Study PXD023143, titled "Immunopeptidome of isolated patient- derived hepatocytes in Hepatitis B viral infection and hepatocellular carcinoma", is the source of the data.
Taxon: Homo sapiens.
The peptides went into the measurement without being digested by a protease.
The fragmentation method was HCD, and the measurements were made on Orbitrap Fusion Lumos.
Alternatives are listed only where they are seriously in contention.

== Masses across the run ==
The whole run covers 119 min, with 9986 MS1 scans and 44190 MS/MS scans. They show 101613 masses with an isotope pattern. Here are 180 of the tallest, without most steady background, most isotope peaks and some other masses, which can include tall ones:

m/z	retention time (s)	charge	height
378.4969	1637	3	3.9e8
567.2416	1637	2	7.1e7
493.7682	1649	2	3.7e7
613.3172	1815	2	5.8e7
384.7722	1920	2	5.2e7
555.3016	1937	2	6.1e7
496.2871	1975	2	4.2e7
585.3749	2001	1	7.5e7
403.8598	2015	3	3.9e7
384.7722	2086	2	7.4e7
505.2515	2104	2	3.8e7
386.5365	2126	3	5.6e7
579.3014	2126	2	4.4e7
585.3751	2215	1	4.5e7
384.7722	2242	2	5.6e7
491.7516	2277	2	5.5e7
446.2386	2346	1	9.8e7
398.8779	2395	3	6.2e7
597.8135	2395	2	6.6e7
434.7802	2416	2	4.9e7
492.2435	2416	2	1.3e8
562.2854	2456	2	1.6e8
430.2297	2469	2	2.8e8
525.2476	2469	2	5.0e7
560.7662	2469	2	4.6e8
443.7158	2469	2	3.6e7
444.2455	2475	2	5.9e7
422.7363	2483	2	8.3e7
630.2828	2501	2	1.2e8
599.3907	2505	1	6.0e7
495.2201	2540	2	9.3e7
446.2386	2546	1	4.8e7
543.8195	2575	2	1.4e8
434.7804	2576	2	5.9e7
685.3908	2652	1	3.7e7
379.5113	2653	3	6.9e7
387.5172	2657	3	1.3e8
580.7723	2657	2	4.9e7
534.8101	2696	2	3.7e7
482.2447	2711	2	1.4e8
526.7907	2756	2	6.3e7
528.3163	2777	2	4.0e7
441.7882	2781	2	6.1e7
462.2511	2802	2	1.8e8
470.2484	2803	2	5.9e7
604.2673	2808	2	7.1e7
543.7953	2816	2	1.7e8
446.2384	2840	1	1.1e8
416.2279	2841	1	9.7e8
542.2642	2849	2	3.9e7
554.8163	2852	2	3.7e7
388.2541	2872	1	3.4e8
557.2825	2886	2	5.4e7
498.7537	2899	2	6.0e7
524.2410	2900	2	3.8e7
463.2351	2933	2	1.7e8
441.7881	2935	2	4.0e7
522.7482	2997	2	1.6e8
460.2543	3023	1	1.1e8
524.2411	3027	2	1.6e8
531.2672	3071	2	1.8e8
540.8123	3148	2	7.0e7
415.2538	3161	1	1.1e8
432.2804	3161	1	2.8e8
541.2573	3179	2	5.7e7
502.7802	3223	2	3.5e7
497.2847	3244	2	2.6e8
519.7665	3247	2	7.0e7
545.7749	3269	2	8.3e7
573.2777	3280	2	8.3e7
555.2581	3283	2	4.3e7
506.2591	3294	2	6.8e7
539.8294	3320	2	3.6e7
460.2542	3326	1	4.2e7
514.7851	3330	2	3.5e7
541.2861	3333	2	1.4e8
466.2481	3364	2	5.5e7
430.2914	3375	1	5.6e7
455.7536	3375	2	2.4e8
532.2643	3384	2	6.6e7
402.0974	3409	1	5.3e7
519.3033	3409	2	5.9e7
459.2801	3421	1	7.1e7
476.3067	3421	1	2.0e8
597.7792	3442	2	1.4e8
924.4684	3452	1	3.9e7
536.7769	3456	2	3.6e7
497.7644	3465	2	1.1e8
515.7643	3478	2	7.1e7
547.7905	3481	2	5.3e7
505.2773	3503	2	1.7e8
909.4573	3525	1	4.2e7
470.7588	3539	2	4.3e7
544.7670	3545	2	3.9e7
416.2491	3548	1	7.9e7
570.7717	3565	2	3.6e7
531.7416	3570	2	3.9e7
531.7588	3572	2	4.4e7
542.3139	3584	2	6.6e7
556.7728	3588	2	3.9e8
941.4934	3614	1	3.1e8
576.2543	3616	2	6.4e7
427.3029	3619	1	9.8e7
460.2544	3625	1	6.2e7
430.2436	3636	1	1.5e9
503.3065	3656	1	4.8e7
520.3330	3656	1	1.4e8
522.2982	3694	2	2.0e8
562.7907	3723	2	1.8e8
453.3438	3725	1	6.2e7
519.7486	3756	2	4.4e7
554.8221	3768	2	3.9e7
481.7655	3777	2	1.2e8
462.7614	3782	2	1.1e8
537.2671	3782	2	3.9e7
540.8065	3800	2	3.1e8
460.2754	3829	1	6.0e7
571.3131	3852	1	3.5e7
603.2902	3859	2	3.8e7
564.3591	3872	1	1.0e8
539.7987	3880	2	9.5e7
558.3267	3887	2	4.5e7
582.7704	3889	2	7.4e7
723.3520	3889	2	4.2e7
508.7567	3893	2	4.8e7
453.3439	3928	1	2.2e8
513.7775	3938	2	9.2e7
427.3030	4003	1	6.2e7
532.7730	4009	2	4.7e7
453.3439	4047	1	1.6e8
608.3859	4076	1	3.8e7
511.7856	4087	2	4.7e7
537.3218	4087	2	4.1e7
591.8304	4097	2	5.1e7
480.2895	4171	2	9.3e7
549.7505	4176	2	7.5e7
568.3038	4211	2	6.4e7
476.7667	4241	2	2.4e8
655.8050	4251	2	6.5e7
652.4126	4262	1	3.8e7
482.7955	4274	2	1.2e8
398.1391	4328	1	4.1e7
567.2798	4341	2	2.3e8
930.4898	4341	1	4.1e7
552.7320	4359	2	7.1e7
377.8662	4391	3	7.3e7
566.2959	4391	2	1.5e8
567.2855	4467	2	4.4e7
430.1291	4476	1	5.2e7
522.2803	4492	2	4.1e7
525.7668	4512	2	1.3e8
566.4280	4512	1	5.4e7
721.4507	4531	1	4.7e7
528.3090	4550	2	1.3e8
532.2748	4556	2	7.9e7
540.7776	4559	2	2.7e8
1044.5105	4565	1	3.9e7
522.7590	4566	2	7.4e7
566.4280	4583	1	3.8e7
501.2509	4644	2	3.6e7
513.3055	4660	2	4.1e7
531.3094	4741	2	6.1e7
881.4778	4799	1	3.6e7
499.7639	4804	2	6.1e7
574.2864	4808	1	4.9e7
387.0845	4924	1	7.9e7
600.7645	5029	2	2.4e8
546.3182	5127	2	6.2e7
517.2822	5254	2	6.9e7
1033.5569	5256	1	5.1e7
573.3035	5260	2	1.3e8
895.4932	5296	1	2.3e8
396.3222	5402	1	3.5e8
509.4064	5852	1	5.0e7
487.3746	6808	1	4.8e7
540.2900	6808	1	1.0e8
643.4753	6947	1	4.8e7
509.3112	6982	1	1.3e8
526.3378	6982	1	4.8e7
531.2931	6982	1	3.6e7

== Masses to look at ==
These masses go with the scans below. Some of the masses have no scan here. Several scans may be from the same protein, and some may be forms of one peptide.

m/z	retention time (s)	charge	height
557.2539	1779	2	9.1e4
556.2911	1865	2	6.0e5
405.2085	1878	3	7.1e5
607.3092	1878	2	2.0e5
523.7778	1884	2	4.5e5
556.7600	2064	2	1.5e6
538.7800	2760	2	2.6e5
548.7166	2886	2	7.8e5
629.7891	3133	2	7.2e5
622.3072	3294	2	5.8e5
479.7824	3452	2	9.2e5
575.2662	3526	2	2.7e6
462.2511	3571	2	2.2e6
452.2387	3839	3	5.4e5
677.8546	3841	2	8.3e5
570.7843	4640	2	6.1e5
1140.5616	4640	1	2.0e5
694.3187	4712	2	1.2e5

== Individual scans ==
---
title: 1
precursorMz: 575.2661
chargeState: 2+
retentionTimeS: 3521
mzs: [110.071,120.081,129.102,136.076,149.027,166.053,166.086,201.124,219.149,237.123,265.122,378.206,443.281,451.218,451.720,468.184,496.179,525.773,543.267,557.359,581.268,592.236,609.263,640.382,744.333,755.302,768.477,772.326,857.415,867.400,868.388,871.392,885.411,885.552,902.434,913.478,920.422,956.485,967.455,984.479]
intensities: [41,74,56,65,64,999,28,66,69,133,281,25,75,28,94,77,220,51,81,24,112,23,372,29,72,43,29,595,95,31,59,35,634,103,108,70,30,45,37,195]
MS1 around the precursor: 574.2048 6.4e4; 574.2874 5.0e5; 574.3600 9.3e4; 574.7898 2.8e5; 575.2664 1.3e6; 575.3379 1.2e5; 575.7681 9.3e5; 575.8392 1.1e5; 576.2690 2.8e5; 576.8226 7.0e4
Peak annotations: 166.053 is y1 +M[Oxidation] | 265.122 is y2 +V | 378.206 is y3 +L | 496.179 is b4 | 609.263 is b5 +L | 772.326 is b6 +Y | 885.411 is b7 +L | 984.479 is b8 +V | 201.124 is y2-CH4SO | 592.236 is b5-NH3 | 755.302 is b6-NH3 | 867.400 is b7-H2O | 868.388 is b7-NH3 | 967.455 is b8-NH3 | 468.184 is a4 | 581.268 is a5 | 744.333 is a6 | 857.415 is a7 | 956.485 is a8 | 543.267 is p-CH4SO++ | 110.071 is immonium H | 136.076 is immonium Y
Top hit: DENHLYLVM[Oxidation] 0.99

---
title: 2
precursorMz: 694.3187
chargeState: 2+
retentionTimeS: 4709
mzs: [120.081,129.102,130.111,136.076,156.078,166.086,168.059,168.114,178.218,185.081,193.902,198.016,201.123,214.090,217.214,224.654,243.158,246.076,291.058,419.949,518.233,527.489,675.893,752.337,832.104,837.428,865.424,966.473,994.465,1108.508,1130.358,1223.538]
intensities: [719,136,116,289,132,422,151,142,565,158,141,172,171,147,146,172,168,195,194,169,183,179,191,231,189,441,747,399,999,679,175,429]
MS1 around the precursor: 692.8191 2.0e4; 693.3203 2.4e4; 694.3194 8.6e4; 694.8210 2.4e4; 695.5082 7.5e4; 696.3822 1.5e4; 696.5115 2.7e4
Peak annotations: 166.086 is y1 +F | 518.233 is b4 | 752.337 is b6 +FS | 865.424 is b7 +L | 994.465 is b8 +E | 1108.508 is b9 +N | 837.428 is a7 | 966.473 is a8 | 201.123 is int(SL) | 120.081 is immonium F | 136.076 is immonium Y
Top hit: [Gln->pyro-Glu]-QYSRFSLENNF 0.99

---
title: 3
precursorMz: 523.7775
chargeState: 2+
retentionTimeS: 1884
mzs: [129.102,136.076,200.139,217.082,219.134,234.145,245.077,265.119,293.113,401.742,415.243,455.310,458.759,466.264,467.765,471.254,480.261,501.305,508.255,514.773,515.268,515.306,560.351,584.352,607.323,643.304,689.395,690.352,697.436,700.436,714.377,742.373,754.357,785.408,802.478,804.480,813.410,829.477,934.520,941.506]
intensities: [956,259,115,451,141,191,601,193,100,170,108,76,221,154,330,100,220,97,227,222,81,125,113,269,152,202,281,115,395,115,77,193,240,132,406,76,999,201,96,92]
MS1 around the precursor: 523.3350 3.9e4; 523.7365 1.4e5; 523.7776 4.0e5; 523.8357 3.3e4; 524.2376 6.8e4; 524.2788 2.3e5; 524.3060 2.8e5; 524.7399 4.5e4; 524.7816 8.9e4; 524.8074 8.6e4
Peak annotations: 234.145 is y2 +KS | 560.351 is y5 +RVA | 689.395 is y6 +E | 802.478 is y7 +L | 401.742 is y7++ | 466.264 is y8++ +E | 245.077 is b2 +DE | 643.304 is b5 +LER | 742.373 is b6 +V | 813.410 is b7 +A | 941.506 is b8 +K | 471.254 is b8++ | 217.082 is a2 | 714.377 is a6 | 514.773 is p-H2O++ | 515.268 is p-NH3++ | 200.139 is int(AK) | 455.310 is int(RVAK)
Top hit: DELERVAKS 0.99

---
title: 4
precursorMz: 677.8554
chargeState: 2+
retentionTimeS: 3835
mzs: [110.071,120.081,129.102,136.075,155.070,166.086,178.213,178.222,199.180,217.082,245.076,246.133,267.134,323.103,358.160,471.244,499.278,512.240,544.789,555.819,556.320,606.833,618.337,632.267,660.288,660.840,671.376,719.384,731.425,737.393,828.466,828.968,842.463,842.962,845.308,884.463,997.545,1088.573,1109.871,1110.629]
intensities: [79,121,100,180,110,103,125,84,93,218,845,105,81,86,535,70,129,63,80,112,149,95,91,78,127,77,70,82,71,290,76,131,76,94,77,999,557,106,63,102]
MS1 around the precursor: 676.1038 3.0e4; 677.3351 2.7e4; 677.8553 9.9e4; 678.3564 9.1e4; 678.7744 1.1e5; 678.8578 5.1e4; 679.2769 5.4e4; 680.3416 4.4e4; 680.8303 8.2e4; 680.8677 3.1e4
Peak annotations: 166.086 is y1 +F | 267.134 is y2 +T | 737.393 is y6 | 884.463 is y7 +F | 997.545 is y8 +I | 499.278 is y8++ | 1110.629 is y9 +L | 555.819 is y9++ | 245.076 is b2 +DE | 358.160 is b3 +L | 471.244 is b4 +I | 1088.573 is b9 | 544.789 is b9++ | 719.384 is y6-H2O | 217.082 is a2 | 120.081 is immonium F | 556.320 is y9++ iso1
Top hit: DELIFARKDTF 0.99

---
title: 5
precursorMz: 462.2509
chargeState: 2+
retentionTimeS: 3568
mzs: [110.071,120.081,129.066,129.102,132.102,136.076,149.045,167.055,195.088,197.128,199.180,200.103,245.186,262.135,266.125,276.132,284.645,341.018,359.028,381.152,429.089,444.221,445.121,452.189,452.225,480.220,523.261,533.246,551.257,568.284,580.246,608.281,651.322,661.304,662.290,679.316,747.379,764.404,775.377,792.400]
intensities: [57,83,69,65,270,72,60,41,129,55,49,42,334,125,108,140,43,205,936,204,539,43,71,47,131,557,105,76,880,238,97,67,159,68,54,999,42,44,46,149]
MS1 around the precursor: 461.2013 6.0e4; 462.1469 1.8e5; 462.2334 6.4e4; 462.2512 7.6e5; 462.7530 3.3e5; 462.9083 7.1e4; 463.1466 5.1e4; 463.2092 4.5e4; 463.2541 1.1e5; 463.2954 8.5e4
Peak annotations: 132.102 is y1 +L | 245.186 is y2 +L | 195.088 is b2 +GH | 266.125 is b3 +A | 381.152 is b4 +D | 480.220 is b5 +V | 551.257 is b6 +A | 276.132 is b6++ | 679.316 is b7 +Q | 792.400 is b8 +L | 533.246 is b6-H2O | 661.304 is b7-H2O | 662.290 is b7-NH3 | 775.377 is b8-NH3 | 452.225 is a5 | 523.261 is a6 | 651.322 is a7 | 764.404 is a8 | 200.103 is int(AQ) | 110.071 is immonium H
Top hit: GHADVAQLL 0.99

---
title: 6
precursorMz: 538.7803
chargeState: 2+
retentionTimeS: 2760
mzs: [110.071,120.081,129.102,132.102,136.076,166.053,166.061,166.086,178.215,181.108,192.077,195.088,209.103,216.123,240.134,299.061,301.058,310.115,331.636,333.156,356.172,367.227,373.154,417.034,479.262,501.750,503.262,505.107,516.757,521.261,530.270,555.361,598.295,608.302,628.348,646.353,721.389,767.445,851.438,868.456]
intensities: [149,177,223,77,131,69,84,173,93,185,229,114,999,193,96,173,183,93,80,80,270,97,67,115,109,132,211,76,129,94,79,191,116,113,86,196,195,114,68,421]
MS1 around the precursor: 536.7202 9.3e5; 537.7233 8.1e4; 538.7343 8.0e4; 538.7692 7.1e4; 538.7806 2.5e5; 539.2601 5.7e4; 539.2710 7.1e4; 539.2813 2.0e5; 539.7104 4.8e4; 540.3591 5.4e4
Peak annotations: 166.086 is y1 +F | 479.262 is y4 +KQG | 240.134 is y4++ | 608.302 is y5 +E | 721.389 is y6 +L | 868.456 is y7 +F | 503.262 is y8++ +H | 209.103 is b2 +AH | 356.172 is b3 +F | 598.295 is b5 +LE | 333.156 is y3-H2O | 851.438 is y7-NH3 | 181.108 is a2 | 530.270 is p-NH3++ | 110.071 is immonium H | 120.081 is immonium F
Top hit: AHFLEKQGF 0.99

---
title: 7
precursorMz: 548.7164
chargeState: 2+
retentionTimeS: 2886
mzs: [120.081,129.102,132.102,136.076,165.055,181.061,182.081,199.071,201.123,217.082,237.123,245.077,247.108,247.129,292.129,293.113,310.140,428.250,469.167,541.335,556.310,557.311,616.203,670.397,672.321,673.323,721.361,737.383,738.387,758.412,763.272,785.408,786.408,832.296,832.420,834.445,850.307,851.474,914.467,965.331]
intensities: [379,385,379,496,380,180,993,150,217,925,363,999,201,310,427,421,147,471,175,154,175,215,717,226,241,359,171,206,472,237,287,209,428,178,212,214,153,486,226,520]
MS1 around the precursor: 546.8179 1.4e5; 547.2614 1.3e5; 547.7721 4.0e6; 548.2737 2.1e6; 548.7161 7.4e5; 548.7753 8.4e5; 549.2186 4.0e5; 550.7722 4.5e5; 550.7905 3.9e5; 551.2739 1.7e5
Peak annotations: 132.102 is y1 +I | 247.129 is y2 +D | 469.167 is b4 | 616.203 is b5 +M[Oxidation] | 763.272 is b6 +F | 850.307 is b7 +S | 965.331 is b8 +D | 832.296 is b7-H2O | 120.081 is immonium F
Top hit: SHDEM[Oxidation]FSDI 0.99

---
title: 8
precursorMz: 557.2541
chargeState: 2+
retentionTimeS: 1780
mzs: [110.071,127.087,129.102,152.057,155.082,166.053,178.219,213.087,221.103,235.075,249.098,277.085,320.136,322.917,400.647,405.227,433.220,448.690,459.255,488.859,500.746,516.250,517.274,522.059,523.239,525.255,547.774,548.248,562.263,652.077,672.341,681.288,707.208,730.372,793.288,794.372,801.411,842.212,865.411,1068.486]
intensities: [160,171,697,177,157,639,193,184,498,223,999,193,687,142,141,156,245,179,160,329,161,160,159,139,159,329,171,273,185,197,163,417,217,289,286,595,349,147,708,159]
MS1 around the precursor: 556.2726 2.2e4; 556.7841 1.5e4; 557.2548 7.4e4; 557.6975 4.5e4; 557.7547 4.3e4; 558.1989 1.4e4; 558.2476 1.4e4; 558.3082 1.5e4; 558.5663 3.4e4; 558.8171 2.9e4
Peak annotations: 166.053 is y1 +M[Oxidation] | 681.288 is y5 | 794.372 is y6 +L | 865.411 is y7 +A | 249.098 is b2 +[Gln->pyro-Glu]-QH | 320.136 is b3 +A | 433.220 is b4 +L | 562.263 is b5 +E | 730.372 is y6-CH4SO | 801.411 is y7-CH4SO | 221.103 is a2 | 405.227 is a4 | 525.255 is p-CH4SO++ | 548.248 is p-H2O++ | 110.071 is immonium H
Top hit: [Gln->pyro-Glu]-QHALERETM[Oxidation] 0.99

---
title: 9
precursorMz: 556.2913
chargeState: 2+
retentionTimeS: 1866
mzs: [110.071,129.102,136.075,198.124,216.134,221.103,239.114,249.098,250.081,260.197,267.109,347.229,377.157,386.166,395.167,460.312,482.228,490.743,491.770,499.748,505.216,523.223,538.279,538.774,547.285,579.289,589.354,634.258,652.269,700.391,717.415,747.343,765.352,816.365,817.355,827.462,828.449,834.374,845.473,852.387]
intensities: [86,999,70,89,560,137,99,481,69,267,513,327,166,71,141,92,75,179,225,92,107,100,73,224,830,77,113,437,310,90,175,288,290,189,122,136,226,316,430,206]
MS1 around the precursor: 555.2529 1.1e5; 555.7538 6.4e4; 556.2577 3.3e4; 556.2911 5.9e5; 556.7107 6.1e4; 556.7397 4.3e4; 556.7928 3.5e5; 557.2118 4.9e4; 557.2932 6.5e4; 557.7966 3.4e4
Peak annotations: 260.197 is y2 +KI | 347.229 is y3 +S | 460.312 is y4 +I | 589.354 is y5 +E | 717.415 is y6 +Q | 845.473 is y7 +Q | 491.770 is y8++ +H | 267.109 is b2 +EH | 395.167 is b3 +Q | 523.223 is b4 +Q | 652.269 is b5 +E | 765.352 is b6 +I | 852.387 is b7 +S | 490.743 is b8++ +K | 700.391 is y6-NH3 | 827.462 is y7-H2O | 828.449 is y7-NH3 | 249.098 is b2-H2O | 377.157 is b3-H2O | 505.216 is b4-H2O | 634.258 is b5-H2O | 747.343 is b6-H2O | 834.374 is b7-H2O | 482.228 is b8-NH3++ | 239.114 is a2 | 547.285 is p-H2O++ | 198.124 is int(SK-H2O) | 216.134 is int(SK) | 386.166 is int(QQE) | 110.071 is immonium H
Top hit: EHQQEISKI 0.99

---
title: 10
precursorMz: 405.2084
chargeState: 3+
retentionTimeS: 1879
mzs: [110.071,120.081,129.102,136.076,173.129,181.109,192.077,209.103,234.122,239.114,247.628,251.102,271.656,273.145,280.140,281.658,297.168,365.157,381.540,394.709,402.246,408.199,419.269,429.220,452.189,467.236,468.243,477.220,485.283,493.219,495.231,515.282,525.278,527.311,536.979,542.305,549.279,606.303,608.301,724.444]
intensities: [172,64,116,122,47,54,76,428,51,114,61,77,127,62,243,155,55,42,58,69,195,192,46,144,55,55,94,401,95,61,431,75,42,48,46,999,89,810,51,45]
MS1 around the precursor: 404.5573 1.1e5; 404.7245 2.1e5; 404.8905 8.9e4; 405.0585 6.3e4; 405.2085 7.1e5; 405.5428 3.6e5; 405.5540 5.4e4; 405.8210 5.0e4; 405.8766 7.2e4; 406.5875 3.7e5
Peak annotations: 402.246 is y3 +NRL | 549.279 is y4 +M[Oxidation] | 606.303 is y5 +G | 209.103 is b2 +AH | 280.140 is b3 +A | 408.199 is b4 +Q | 495.231 is b5 +S | 485.283 is y4-CH4SO | 542.305 is y5-CH4SO | 394.709 is y7-H2O++ | 477.220 is b5-H2O | 239.114 is b5-H2O++ | 181.109 is a2 | 467.236 is a5 | 110.071 is immonium H
Top hit: AHAQSIGM[Oxidation]NRL 0.99

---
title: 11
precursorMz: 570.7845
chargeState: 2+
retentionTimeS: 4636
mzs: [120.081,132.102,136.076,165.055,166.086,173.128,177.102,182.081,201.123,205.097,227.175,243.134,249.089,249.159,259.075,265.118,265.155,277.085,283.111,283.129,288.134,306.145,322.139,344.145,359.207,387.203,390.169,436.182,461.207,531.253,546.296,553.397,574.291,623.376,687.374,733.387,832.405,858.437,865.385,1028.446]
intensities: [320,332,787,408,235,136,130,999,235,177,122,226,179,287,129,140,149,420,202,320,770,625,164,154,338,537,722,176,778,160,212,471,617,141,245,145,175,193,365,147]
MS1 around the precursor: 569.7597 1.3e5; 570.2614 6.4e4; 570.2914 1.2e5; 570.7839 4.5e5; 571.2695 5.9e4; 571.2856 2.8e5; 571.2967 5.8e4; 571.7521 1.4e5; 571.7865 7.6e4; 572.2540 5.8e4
Peak annotations: 182.081 is y1 +Y | 283.129 is y2 +T | 277.085 is b2 +M[Oxidation]E | 390.169 is b3 +L | 461.207 is b4 +A | 574.291 is b5 +I | 687.374 is b6 +L | 858.437 is b8 +NG | 265.118 is y2-H2O | 322.139 is y3-H2O | 436.182 is y4-H2O | 733.387 is y7-H2O | 259.075 is b2-H2O | 623.376 is b6-CH4SO | 249.089 is a2 | 546.296 is a5 | 227.175 is int(IL) | 243.134 is int(EL) | 136.076 is immonium Y
Top hit: M[Oxidation]ELAILNGTY 0.99

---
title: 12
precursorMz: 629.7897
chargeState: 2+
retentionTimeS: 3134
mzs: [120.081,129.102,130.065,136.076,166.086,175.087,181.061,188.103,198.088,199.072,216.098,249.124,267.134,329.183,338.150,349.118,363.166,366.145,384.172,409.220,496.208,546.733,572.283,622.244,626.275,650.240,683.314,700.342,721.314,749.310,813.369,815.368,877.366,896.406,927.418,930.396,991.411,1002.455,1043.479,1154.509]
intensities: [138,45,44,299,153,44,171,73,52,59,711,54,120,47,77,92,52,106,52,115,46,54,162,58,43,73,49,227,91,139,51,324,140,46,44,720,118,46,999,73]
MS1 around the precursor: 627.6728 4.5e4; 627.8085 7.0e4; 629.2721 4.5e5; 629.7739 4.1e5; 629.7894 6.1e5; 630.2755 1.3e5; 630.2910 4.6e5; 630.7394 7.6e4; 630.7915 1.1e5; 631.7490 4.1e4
Peak annotations: 166.086 is y1 +F | 409.220 is y3 +SR | 572.283 is y4 +Y | 700.342 is y5 +Q | 815.368 is y6 +D | 930.396 is y7 +D | 1043.479 is y8 +L | 216.098 is b2 +SQ | 329.183 is b3 +L | 683.314 is y5-NH3 | 1154.509 is y9-NH3 | 198.088 is b2-H2O | 199.072 is b2-NH3 | 188.103 is a2 | 120.081 is immonium F | 136.076 is immonium Y
Top hit: SQLDDQYSRF 0.99

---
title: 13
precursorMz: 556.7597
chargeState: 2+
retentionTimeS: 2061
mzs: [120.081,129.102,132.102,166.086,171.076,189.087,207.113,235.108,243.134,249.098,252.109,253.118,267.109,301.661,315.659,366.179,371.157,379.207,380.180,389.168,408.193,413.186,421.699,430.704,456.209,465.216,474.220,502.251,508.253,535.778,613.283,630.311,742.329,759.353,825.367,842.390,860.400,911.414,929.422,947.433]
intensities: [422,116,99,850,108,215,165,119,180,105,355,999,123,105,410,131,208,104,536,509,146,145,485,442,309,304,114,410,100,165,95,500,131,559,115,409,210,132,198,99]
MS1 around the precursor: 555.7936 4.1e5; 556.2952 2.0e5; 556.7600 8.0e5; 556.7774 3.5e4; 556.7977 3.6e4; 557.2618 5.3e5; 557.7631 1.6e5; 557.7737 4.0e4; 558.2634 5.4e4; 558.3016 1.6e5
Peak annotations: 166.086 is y1 +F | 253.118 is y2 +S | 252.109 is b2 +NH | 389.168 is b3 +H | 502.251 is b4 +L | 630.311 is b5 +Q | 315.659 is b5++ | 759.353 is b6 +E | 380.180 is b6++ | 860.400 is b7 +T | 430.704 is b7++ | 947.433 is b8 +S | 474.220 is b8++ | 235.108 is y2-H2O | 371.157 is b3-H2O | 613.283 is b5-NH3 | 742.329 is b6-NH3 | 842.390 is b7-H2O | 421.699 is b7-H2O++ | 929.422 is b8-H2O | 465.216 is b8-H2O++ | 171.076 is int(TS-H2O) | 189.087 is int(TS) | 379.207 is int(HLQ) | 508.253 is int(HLQE) | 120.081 is immonium F
Top hit: NHHLQETSF 0.99

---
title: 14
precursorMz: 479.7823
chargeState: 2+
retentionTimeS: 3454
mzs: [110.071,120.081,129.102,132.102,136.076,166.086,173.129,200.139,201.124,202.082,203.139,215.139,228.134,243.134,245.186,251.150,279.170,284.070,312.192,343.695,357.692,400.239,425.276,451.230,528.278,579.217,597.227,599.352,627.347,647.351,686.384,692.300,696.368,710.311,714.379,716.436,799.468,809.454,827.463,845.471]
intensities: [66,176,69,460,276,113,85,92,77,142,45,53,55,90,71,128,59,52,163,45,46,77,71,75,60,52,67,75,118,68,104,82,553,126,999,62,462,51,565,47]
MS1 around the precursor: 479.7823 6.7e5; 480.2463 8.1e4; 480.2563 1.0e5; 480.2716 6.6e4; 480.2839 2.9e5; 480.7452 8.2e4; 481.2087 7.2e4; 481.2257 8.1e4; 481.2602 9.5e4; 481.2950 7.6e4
Peak annotations: 132.102 is y1 +L | 245.186 is y2 +I | 716.436 is y6 | 845.471 is y7 +E | 243.134 is b2 +IE | 528.278 is b4 +RE | 627.347 is b5 +V | 714.379 is b6 +S | 357.692 is b6++ | 827.463 is b7 +I | 696.368 is b6-H2O | 809.454 is b7-H2O | 215.139 is a2 | 599.352 is a5 | 686.384 is a6 | 799.468 is a7 | 173.129 is int(SI-CO) | 201.124 is int(SI)
Top hit: IEREVSIL 0.99

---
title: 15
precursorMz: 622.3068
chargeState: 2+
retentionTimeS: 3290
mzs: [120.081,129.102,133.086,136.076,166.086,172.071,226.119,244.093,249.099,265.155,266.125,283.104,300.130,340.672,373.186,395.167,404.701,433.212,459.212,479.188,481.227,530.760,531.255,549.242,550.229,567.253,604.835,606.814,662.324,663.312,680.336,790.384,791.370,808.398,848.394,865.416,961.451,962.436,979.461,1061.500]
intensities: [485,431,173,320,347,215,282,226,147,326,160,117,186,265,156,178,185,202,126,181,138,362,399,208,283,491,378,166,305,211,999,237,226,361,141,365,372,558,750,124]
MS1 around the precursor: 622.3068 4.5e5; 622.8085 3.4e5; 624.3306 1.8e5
Peak annotations: 166.086 is y1 +F | 265.155 is y2 +V | 266.125 is b2 +QH | 395.167 is b3 +E | 567.253 is b5 +TA | 680.336 is b6 +L | 340.672 is b6++ | 808.398 is b7 +Q | 404.701 is b7++ | 865.416 is b8 +G | 433.212 is b8++ | 979.461 is b9 +N | 249.099 is b2-NH3 | 479.188 is b4-NH3 | 549.242 is b5-H2O | 550.229 is b5-NH3 | 662.324 is b6-H2O | 663.312 is b6-NH3 | 790.384 is b7-H2O | 791.370 is b7-NH3 | 848.394 is b8-NH3 | 961.451 is b9-H2O | 962.436 is b9-NH3 | 481.227 is b9-H2O++ | 1061.500 is b10-NH3 | 530.760 is b10-H2O++ | 531.255 is b10-NH3++ | 172.071 is int(GN) | 300.130 is int(QGN) | 120.081 is immonium F
Top hit: QHETALQGNVF 0.99

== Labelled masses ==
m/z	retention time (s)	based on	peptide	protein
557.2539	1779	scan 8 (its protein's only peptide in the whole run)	[Gln->pyro-Glu]-QHALERETM[Oxidation]	TYW3 (rests on one peptide)
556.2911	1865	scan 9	EHQQEISKI	CDC42BPB
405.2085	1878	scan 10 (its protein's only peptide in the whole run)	AHAQSIGM[Oxidation]NRL	MCM3 (rests on one peptide)
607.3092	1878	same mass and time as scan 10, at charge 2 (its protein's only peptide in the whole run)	AHAQSIGM[Oxidation]NRL	MCM3 (rests on one peptide)
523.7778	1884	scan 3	DELERVAKS	RPS5
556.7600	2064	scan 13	NHHLQETSF	TPT1 (or a close relative)
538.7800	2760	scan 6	AHFLEKQGF	COPB2
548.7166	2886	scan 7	SHDEM[Oxidation]FSDI	TPT1
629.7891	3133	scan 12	SQLDDQYSRF	STAT1
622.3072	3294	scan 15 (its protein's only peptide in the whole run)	QHETALQGNVF	DEDD (rests on one peptide)
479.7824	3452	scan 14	IEREVSIL	DAPK1 (or a close relative)
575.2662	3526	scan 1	DENHLYLVM[Oxidation]	CDC42BPB
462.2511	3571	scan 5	GHADVAQLL	DAPK1
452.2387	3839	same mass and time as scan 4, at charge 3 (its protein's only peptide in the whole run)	DELIFARKDTF	CNDP2 (rests on one peptide)
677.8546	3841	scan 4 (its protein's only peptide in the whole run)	DELIFARKDTF	CNDP2 (rests on one peptide)
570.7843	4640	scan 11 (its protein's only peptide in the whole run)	M[Oxidation]ELAILNGTY	QKI (rests on one peptide)
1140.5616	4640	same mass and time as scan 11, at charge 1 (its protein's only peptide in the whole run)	M[Oxidation]ELAILNGTY	QKI (rests on one peptide)
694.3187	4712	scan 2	[Gln->pyro-Glu]-QYSRFSLENNF	STAT1

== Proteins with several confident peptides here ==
- Scans 1 and 9: 2 peptides of Serine/threonine-protein kinase MRCK beta (CDC42BPB, Q9Y5S2). These scans cover residues 145-153 and 678-686 of its 1711 residues.
- Scans 2 and 12: 2 peptides of Signal transducer and activator of transcription 1-alpha/beta (STAT1, P42224). These scans cover residues 62-77 of its 750 residues.
- Scans 5 and 14: 2 peptides of Death-associated protein kinase 1 (DAPK1, P53355). These scans cover residues 61-68 and 456-464 of its 1430 residues. 1 of the peptides could also come from a close relative.
- Scans 7 and 13: 2 peptides of Translationally-controlled tumor protein (TPT1, P13693). These scans cover residues 9-17 and 75-83 of its 172 residues. 1 of the peptides could also come from a close relative.